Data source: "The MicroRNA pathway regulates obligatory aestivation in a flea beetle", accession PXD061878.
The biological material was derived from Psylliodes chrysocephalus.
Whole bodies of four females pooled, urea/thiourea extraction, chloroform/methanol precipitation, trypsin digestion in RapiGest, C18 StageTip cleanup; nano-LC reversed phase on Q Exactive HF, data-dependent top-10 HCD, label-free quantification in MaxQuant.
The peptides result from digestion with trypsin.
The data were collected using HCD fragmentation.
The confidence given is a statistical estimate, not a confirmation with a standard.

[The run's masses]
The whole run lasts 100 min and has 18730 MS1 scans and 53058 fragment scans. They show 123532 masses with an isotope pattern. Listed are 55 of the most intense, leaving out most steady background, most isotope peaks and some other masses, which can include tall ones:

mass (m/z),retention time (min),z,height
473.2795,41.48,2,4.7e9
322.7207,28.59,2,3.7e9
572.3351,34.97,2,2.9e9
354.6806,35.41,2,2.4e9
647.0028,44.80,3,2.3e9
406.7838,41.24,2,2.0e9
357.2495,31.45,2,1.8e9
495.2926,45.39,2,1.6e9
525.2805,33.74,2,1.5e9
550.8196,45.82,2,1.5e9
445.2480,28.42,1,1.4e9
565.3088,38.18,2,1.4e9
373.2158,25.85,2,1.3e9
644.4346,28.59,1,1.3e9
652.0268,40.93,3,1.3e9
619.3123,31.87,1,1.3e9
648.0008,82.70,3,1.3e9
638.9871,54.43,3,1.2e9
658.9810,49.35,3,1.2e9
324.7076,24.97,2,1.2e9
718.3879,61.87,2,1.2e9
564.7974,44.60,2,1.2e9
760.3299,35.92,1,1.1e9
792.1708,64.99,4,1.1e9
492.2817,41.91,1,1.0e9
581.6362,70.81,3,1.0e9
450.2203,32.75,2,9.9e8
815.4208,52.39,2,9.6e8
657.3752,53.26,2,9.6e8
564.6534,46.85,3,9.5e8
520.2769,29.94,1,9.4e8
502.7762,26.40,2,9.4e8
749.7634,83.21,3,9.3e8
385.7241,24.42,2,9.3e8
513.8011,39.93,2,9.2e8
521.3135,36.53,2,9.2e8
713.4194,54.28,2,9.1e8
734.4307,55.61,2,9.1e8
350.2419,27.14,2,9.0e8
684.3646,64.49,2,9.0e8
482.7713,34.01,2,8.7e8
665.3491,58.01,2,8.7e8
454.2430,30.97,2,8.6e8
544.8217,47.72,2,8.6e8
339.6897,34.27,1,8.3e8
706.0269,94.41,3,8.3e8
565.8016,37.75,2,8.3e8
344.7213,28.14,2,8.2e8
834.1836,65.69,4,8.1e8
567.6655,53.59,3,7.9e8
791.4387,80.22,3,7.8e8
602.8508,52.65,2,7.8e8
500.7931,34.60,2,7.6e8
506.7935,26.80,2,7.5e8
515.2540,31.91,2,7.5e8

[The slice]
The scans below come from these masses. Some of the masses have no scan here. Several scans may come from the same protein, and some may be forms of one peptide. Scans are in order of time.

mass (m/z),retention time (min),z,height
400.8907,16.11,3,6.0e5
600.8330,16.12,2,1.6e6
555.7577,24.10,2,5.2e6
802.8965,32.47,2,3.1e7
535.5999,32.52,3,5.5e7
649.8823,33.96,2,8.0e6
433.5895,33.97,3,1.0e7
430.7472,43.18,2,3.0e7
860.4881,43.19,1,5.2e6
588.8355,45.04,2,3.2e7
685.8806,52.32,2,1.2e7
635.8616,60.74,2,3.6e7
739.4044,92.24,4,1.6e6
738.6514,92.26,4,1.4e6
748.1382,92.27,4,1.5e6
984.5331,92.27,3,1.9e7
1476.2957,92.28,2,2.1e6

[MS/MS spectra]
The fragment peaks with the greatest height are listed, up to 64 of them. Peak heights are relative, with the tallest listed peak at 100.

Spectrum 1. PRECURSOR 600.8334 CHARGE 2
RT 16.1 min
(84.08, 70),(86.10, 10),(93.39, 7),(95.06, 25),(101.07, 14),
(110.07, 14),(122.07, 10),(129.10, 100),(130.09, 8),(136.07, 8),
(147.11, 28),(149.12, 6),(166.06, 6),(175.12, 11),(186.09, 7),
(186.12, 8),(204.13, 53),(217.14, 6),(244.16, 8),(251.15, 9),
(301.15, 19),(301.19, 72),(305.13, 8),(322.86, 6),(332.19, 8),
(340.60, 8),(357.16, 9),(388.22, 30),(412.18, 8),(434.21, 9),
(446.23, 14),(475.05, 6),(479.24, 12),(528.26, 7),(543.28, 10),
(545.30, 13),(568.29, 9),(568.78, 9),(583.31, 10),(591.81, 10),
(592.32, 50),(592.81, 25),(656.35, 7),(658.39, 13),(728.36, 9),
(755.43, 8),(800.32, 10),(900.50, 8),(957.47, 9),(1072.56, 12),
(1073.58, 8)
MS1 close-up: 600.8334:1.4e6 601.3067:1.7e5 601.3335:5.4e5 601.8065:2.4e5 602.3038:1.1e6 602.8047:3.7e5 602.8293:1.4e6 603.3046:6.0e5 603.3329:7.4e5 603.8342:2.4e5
Possible sequences:
  KGDEIIVNQGK: 99%
Fragment ions: y_1 at 147.11, y_2 at 204.13, y_3 at 332.19, y_4 at 446.23, y_5 at 545.30, y_6 at 658.39, y_8 at 900.50, y_10 at 1072.56, b_2 at 186.12, b_3 at 301.15, b_5 at 543.28, b_6 at 656.35, b_7 at 755.43, y_1-H2O at 129.10, y_1-NH3 at 130.09, y_10-NH3^2 at 528.26, b_4-H2O at 412.18, parent-NH3^2 at 592.32, imm(K-NH3) at 84.08, imm(L/I) at 86.10, imm(Q) at 101.07

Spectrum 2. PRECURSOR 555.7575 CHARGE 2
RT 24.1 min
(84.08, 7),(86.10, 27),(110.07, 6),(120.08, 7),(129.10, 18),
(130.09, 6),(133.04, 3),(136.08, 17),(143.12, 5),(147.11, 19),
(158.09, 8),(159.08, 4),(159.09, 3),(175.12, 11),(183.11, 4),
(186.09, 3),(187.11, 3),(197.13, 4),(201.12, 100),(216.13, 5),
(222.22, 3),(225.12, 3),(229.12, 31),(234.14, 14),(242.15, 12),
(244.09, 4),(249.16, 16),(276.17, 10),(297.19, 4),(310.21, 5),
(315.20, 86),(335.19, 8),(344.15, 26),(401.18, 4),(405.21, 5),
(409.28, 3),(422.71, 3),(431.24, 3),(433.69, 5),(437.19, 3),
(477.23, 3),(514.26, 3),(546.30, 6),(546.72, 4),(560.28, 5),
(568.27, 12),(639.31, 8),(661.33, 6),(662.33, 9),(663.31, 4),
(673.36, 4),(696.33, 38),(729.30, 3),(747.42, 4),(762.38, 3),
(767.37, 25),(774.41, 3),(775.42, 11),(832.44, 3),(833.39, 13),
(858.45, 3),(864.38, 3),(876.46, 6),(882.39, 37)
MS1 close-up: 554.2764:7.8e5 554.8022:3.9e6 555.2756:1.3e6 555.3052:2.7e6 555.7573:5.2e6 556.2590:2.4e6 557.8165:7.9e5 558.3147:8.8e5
Possible sequences:
  DLDAGAYETR: 99%
Fragment ions: y_1 at 175.12, y_2 at 276.17, y_3 at 405.21, y_4 at 568.27, y_5 at 639.31, y_6 at 696.33, y_7 at 767.37, y_8 at 882.39, b_2 at 229.12, b_3 at 344.15, y_1-NH3 at 158.09, y_8-H2O at 864.38, a_2 at 201.12, int(DAG) at 244.09, imm(L/I) at 86.10, imm(Y) at 136.08
Apparently also in the isolation window: REDLFITSK (2+, m/z 554.80): y_1 at 147.11, y_2 at 234.14, y_3 at 335.19, b_3 at 401.18, b_4 at 514.26, b_5 at 661.33

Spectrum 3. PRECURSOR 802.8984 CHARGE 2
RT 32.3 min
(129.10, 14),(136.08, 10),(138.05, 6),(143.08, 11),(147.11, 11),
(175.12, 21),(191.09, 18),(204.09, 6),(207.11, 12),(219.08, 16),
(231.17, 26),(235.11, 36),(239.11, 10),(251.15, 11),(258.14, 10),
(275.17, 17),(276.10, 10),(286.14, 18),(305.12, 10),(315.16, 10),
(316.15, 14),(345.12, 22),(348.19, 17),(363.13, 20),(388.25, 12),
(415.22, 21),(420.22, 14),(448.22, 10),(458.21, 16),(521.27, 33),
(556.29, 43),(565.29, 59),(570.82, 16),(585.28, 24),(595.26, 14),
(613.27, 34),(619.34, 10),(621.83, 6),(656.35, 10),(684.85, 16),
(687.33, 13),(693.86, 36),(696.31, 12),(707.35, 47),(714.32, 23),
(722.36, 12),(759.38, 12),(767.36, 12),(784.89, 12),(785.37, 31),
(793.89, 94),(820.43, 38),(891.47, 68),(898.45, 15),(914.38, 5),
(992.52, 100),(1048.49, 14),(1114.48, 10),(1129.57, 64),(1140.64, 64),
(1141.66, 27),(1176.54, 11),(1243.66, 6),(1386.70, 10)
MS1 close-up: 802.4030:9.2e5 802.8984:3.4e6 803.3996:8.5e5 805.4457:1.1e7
Possible sequences:
  SMGSLHTALWTSGTR: 75%
  something unlisted: 25%
Fragment ions: y_1 at 175.12, y_4 at 420.22, y_5 at 521.27, y_6 at 707.35, y_7 at 820.43, y_8 at 891.47, y_9 at 992.52, y_10 at 1129.57, y_10^2 at 565.29, y_11^2 at 621.83, y_13 at 1386.70, y_13^2 at 693.86, y_14^2 at 759.38, b_2 at 219.08, b_3 at 276.10, b_4 at 363.13, b_6 at 613.27, b_7 at 714.32, b_8 at 785.37, b_9 at 898.45, y_10-H2O^2 at 556.29, y_12-H2O^2 at 656.35, y_13-H2O^2 at 684.85, b_4-H2O at 345.12, b_5-H2O at 458.21, b_6-H2O at 595.26, b_7-H2O at 696.31, b_8-H2O at 767.36, a_2 at 191.09, a_6 at 585.28, parent-H2O^2 at 793.89, int(HT) at 239.11, int(LH) at 251.15, int(GSL) at 258.14

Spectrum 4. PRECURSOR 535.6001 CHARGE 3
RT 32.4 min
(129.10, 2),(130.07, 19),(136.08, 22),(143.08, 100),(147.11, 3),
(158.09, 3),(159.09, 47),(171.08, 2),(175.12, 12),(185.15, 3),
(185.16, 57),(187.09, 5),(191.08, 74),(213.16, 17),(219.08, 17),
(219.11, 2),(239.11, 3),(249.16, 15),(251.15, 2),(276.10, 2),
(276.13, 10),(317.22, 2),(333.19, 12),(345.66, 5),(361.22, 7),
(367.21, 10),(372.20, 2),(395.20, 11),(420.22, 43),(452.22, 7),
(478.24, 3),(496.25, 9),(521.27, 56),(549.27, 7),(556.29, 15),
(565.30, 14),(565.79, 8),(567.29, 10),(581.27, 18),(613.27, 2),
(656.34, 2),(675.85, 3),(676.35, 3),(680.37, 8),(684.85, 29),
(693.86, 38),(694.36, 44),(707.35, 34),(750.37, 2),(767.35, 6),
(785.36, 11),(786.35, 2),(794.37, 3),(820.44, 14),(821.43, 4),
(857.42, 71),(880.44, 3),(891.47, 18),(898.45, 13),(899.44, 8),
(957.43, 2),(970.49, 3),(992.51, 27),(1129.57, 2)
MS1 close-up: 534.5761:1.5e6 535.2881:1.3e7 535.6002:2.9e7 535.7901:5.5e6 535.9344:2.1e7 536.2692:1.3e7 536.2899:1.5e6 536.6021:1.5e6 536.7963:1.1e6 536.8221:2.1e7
Possible sequences:
  SMGSLHTALWTSGTR: 75%
  something unlisted: 25%
Fragment ions: y_1 at 175.12, y_3 at 333.19, y_4 at 420.22, y_5 at 521.27, y_6 at 707.35, y_7 at 820.44, y_8 at 891.47, y_9 at 992.51, y_10 at 1129.57, y_10^2 at 565.30, y_13^2 at 693.86, b_2 at 219.08, b_3 at 276.10, b_6 at 613.27, b_8 at 785.36, b_9 at 898.45, y_1-NH3 at 158.09, y_6-NH3^2 at 345.66, y_10-H2O^2 at 556.29, y_12-H2O^2 at 656.34, y_13-H2O^2 at 684.85, y_14-H2O^2 at 750.37, b_8-H2O at 767.35, b_9-H2O at 880.44, a_2 at 191.08, int(HT) at 239.11, int(LH) at 251.15, int(GSLH) at 395.20, imm(W) at 159.09, y_13^2 13C at 694.36

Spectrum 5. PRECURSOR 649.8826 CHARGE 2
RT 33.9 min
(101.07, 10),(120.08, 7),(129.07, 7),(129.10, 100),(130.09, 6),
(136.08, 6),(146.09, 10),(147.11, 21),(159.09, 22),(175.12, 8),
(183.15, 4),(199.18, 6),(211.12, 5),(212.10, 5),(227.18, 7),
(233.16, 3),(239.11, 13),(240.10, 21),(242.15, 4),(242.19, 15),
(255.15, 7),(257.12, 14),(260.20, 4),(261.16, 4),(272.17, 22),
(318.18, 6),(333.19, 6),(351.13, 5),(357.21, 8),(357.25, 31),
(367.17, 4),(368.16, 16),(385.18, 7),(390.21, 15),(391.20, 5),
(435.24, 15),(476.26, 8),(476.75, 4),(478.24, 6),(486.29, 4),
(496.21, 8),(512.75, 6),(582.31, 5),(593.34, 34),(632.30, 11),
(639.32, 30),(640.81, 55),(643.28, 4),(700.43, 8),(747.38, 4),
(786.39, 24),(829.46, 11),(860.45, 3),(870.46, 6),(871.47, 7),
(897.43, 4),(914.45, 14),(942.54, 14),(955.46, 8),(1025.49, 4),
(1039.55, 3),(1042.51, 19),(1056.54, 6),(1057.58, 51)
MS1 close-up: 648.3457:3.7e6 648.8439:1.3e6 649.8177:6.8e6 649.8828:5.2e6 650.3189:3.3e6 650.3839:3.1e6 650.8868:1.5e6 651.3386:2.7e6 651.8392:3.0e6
Possible sequences:
  IKDLETLEPLK: 99%
Fragment ions: y_1 at 147.11, y_2 at 260.20, y_3 at 357.25, y_4 at 486.29, y_6 at 700.43, y_7 at 829.46, y_8 at 942.54, y_9 at 1057.58, y_10^2 at 593.34, b_2 at 242.19, b_3 at 357.21, b_9 at 1039.55, y_1-H2O at 129.10, y_1-NH3 at 130.09, b_5-NH3 at 582.31

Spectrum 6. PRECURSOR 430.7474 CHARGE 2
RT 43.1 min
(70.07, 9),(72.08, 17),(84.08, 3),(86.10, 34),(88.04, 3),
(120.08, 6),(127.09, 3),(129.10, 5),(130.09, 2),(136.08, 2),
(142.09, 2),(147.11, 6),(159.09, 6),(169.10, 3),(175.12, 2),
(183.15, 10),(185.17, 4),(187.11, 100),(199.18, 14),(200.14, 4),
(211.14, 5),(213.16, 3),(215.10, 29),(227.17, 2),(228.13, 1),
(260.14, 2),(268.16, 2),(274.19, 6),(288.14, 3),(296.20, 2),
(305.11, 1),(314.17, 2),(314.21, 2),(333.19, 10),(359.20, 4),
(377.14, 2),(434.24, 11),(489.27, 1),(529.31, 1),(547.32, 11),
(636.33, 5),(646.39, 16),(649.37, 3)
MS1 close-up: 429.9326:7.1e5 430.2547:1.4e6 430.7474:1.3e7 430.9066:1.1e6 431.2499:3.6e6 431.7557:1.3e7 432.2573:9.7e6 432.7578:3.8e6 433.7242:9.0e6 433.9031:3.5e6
Possible sequences:
  DVVLTWK: 98%
Fragment ions: y_1 at 147.11, y_2 at 333.19, y_3 at 434.24, y_4 at 547.32, y_5 at 646.39, b_2 at 215.10, b_3 at 314.17, y_1-H2O at 129.10, y_1-NH3 at 130.09, y_4-H2O at 529.31, a_1 at 88.04, a_2 at 187.11, int(VL-CO) at 185.17, int(VL) at 213.16, int(TW-CO) at 260.14, int(TW) at 288.14, int(VLT-H2O) at 296.20, int(VLT) at 314.21, imm(V) at 72.08, imm(K-NH3) at 84.08, imm(L/I) at 86.10, imm(W) at 159.09

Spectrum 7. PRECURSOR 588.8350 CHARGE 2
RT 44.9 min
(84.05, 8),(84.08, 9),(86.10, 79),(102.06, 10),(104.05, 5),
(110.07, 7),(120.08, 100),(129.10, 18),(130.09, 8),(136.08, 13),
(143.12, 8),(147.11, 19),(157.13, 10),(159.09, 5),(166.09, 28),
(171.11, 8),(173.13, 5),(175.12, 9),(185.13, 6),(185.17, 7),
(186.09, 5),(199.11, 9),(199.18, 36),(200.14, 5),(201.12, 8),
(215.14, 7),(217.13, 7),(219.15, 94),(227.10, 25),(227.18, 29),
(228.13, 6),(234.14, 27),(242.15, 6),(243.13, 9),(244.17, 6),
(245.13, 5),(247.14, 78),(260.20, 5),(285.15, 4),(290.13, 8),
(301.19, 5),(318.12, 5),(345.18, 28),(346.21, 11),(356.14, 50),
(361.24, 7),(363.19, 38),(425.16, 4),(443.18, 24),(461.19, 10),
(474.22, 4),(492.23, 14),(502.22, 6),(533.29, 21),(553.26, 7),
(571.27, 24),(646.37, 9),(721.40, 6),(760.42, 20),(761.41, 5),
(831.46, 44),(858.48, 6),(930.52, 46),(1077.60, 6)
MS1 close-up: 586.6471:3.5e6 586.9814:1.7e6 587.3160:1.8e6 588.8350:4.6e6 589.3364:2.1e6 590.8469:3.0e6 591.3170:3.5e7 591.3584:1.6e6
Possible sequences:
  VFVANIGDTLK: 99%
Fragment ions: y_1 at 147.11, y_2 at 260.20, y_3 at 361.24, y_5 at 533.29, y_6 at 646.37, y_7 at 760.42, y_8 at 831.46, y_9 at 930.52, y_10 at 1077.60, b_2 at 247.14, b_3 at 346.21, y_1-H2O at 129.10, y_1-NH3 at 130.09, a_2 at 219.15, int(VA-CO) at 143.12, int(VA) at 171.11, int(AN) at 186.09, int(NI-CO) at 200.14, int(TL) at 215.14, int(NI) at 228.13, int(VAN) at 285.15, imm(K-NH3) at 84.08, imm(L/I) at 86.10, imm(F) at 120.08

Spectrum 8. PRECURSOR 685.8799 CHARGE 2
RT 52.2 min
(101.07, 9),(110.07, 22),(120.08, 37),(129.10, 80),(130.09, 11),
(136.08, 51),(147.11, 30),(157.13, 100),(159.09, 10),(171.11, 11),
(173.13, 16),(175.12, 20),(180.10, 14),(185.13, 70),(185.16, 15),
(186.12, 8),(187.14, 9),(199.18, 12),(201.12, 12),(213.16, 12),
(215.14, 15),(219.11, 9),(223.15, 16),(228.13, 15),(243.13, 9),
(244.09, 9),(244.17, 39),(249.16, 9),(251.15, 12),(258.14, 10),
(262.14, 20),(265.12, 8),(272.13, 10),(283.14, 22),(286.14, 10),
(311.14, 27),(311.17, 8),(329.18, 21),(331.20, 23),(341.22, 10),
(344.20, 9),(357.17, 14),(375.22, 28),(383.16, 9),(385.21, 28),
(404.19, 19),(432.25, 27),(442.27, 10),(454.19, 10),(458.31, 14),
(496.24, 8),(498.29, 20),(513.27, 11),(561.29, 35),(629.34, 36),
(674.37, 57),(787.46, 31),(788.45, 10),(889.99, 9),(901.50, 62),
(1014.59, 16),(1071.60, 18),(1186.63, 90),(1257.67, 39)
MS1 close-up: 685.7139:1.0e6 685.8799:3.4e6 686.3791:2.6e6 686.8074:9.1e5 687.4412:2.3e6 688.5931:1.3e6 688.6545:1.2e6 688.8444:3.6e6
Possible sequences:
  IAN(deam)GLNLLETSPK: 99%
Fragment ions: y_1 at 147.11, y_2 at 244.17, y_3 at 331.20, y_4 at 432.25, y_5 at 561.29, y_6 at 674.37, y_7 at 787.46, y_8 at 901.50, y_9 at 1014.59, y_10 at 1071.60, y_11 at 1186.63, y_12 at 1257.67, y_12^2 at 629.34, b_2 at 185.13, y_1-H2O at 129.10, y_1-NH3 at 130.09, a_2 at 157.13, int(GL) at 171.11, int(LE-CO) at 215.14, int(LN) at 228.13, int(LE) at 243.13, int(AN(deam)G) at 244.09, int(N(deam)GL) at 286.14, int(LNL) at 341.22

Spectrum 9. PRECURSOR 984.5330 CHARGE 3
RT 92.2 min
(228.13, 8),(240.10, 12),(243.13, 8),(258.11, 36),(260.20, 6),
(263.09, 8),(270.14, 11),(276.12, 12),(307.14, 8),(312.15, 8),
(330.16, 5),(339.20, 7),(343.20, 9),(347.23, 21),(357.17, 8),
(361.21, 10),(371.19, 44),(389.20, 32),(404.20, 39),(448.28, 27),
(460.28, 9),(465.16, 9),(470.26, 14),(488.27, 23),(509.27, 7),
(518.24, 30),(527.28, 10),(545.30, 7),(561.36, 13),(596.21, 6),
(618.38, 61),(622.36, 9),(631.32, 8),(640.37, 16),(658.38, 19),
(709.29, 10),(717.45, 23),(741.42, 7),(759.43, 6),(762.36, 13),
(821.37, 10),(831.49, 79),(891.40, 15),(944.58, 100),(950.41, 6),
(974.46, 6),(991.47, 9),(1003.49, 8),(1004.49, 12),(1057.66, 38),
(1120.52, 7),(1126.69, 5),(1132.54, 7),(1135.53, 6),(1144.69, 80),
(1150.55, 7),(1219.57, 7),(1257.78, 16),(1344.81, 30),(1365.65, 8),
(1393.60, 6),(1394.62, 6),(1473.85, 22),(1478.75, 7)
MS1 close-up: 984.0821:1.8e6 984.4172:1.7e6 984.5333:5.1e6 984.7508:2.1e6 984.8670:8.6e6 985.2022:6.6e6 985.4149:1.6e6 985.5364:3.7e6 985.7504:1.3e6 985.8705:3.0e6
Possible sequences:
  STSIVGLTDEFTNLESLSLINVGLTSLK: 99%
Fragment ions: y_2 at 260.20, y_3 at 347.23, y_4 at 448.28, y_5 at 561.36, y_6 at 618.38, y_7 at 717.45, y_8 at 831.49, y_9 at 944.58, y_10 at 1057.66, y_11 at 1144.69, y_12 at 1257.78, y_13 at 1344.81, y_14 at 1473.85, b_3 at 276.12, b_4 at 389.20, b_5 at 488.27, b_6 at 545.30, b_7 at 658.38, b_8 at 759.43, b_10 at 1003.49, b_11 at 1150.55, b_13 at 1365.65, b_14 at 1478.75, y_11-H2O at 1126.69, b_3-H2O at 258.11, b_4-H2O at 371.19, b_5-H2O at 470.26, b_6-H2O at 527.28, b_7-H2O at 640.37, b_8-H2O at 741.42, a_4 at 361.21, a_5 at 460.28, int(NL) at 228.13, int(LE) at 243.13, int(LTD-H2O) at 312.15, int(LTD) at 330.16, int(NLE) at 357.17

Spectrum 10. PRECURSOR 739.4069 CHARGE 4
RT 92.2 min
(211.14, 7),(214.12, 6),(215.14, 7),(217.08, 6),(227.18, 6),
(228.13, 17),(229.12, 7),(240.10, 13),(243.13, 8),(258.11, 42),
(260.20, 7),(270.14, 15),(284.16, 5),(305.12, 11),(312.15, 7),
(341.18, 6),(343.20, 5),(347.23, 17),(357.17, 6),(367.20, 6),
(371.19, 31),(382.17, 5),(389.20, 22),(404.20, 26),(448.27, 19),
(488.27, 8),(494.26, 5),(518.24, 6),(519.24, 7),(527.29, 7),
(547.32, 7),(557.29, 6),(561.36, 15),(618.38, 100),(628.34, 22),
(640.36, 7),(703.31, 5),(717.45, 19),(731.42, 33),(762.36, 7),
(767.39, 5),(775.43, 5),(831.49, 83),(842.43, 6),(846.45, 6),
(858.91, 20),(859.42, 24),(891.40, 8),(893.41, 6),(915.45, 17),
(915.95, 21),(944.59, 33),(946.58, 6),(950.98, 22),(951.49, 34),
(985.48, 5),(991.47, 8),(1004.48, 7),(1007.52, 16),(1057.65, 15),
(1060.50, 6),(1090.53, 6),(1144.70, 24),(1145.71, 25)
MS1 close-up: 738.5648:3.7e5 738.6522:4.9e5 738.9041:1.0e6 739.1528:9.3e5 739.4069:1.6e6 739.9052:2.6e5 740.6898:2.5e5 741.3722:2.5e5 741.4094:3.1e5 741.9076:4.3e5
Possible sequences:
  STSIVGLTDEFTNLESLSLINVGLTSLK picked at isotope +3: 85%
  something unlisted: 15%
Fragment ions: y_2 at 260.20, y_3 at 347.23, y_4 at 448.27, y_5 at 561.36, y_6 at 618.38, y_7 at 717.45, y_8 at 831.49, y_9 at 944.59, y_10 at 1057.65, y_11 at 1144.70, b_4 at 389.20, b_5 at 488.27, b_3-H2O at 258.11, b_4-H2O at 371.19, b_6-H2O at 527.29, b_7-H2O at 640.36, b_10-H2O at 985.48, int(NV) at 214.12, int(LT) at 215.14, int(TD) at 217.08, int(LI) at 227.18, int(NL) at 228.13, int(LE) at 243.13, int(NLE) at 357.17, y_11 13C at 1145.71

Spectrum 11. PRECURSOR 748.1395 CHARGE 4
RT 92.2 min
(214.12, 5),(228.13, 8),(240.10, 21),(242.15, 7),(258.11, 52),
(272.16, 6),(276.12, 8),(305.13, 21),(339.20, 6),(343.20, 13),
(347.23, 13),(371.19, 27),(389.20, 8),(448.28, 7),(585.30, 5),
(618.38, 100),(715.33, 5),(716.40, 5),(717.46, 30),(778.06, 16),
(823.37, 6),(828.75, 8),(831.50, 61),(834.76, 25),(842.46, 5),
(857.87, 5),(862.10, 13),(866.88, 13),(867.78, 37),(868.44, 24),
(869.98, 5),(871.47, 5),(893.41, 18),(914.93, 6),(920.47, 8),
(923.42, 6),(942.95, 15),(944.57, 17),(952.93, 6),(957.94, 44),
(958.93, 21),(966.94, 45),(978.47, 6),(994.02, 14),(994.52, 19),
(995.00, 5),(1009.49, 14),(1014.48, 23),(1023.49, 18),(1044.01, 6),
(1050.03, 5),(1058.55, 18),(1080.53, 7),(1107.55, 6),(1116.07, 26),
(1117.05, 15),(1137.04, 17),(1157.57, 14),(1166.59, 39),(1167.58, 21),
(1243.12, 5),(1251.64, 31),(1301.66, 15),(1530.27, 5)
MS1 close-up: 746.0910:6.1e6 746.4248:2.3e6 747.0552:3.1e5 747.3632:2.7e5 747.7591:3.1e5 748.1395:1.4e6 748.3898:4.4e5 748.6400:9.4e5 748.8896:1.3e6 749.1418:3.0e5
Relative to scan 9, this peptide measures about 37.95 Da heavier. Shared peaks include scan 9's b_3, b_4, y_3, y_4, y_6, y_7, y_8 and y_9.
Possible sequences:
  STSIVGLTDEFTNLESLSLINVGLTSLK, carrying a potassium ion in place of a proton (+37.956 Da) at an undetermined site: 90%
Fragment ions: y_3 at 347.23, y_4 at 448.28, y_6 at 618.38, y_7 at 717.46, y_8 at 831.50, y_9 at 944.57, y_16^2 at 869.98, y_18^2 at 994.02, y_19^2 at 1058.55, y_20^2 at 1116.07, y_21^2 at 1166.59, y_23^2 at 1251.64, b_3 at 276.12, b_4 at 389.20, y_19-NH3^2 at 1050.03, y_20-NH3^2 at 1107.55, y_21-H2O^2 at 1157.57, y_23-NH3^2 at 1243.12, b_3-H2O at 258.11, b_4-H2O at 371.19, int(NV) at 214.12, int(NL) at 228.13, int(GLT) at 272.16, y_18^2 13C at 994.52

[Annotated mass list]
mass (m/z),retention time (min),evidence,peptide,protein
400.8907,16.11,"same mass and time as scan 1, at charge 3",KGDEIIVNQGK,Ig-like domain-containing protein (A0A9P0GKQ7)
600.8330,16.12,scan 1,KGDEIIVNQGK,Ig-like domain-containing protein (A0A9P0GKQ7)
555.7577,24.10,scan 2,DLDAGAYETR,Ig-like domain-containing protein (A0A9P0GKQ7)
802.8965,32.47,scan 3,SMGSLHTALWTSGTR (uncertain),-
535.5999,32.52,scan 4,SMGSLHTALWTSGTR (uncertain),-
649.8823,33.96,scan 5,IKDLETLEPLK,Acidic leucine-rich nuclear phosphoprotein 32 family member A (A0A9P0CW94)
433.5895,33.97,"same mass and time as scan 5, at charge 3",IKDLETLEPLK,Acidic leucine-rich nuclear phosphoprotein 32 family member A (A0A9P0CW94)
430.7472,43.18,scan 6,DVVLTWK,Ig-like domain-containing protein (A0A9P0GKQ7)
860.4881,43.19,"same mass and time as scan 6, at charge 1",DVVLTWK,Ig-like domain-containing protein (A0A9P0GKQ7)
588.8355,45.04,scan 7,VFVANIGDTLK,Ig-like domain-containing protein (A0A9P0GKQ7)
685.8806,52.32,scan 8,IAN(deam)GLNLLETSPK,Acidic leucine-rich nuclear phosphoprotein 32 family member A (A0A9P0CW94)
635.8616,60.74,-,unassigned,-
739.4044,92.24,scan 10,STSIVGLTDEFTNLESLSLINVGLTSLK picked at isotope +3,Acidic leucine-rich nuclear phosphoprotein 32 family member A (A0A9P0CW94)
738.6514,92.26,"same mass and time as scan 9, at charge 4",STSIVGLTDEFTNLESLSLINVGLTSLK,Acidic leucine-rich nuclear phosphoprotein 32 family member A (A0A9P0CW94)
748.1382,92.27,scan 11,STSIVGLTDEFTNLESLSLINVGLTSLK with a potassium ion in place of a proton (+37.956 Da) (unlocalised),Acidic leucine-rich nuclear phosphoprotein 32 family member A (A0A9P0CW94)
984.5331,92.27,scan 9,STSIVGLTDEFTNLESLSLINVGLTSLK,Acidic leucine-rich nuclear phosphoprotein 32 family member A (A0A9P0CW94)
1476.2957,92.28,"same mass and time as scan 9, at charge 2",STSIVGLTDEFTNLESLSLINVGLTSLK,Acidic leucine-rich nuclear phosphoprotein 32 family member A (A0A9P0CW94)

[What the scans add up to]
- Scans 1, 2, 6 and 7: 4 peptides of Ig-like domain-containing protein (PSYICH_LOCUS13804, A0A9P0GKQ7). These scans cover residues 81-91, 295-305, 371-377 and 422-431 of its 531 residues.
- Scans 5, 8, 9, 10 and 11: 3 peptides of Acidic leucine-rich nuclear phosphoprotein 32 family member A (PSYICH_LOCUS9993, A0A9P0CW94). These scans cover residues 27-54, 72-84 and 95-105 of its 246 residues.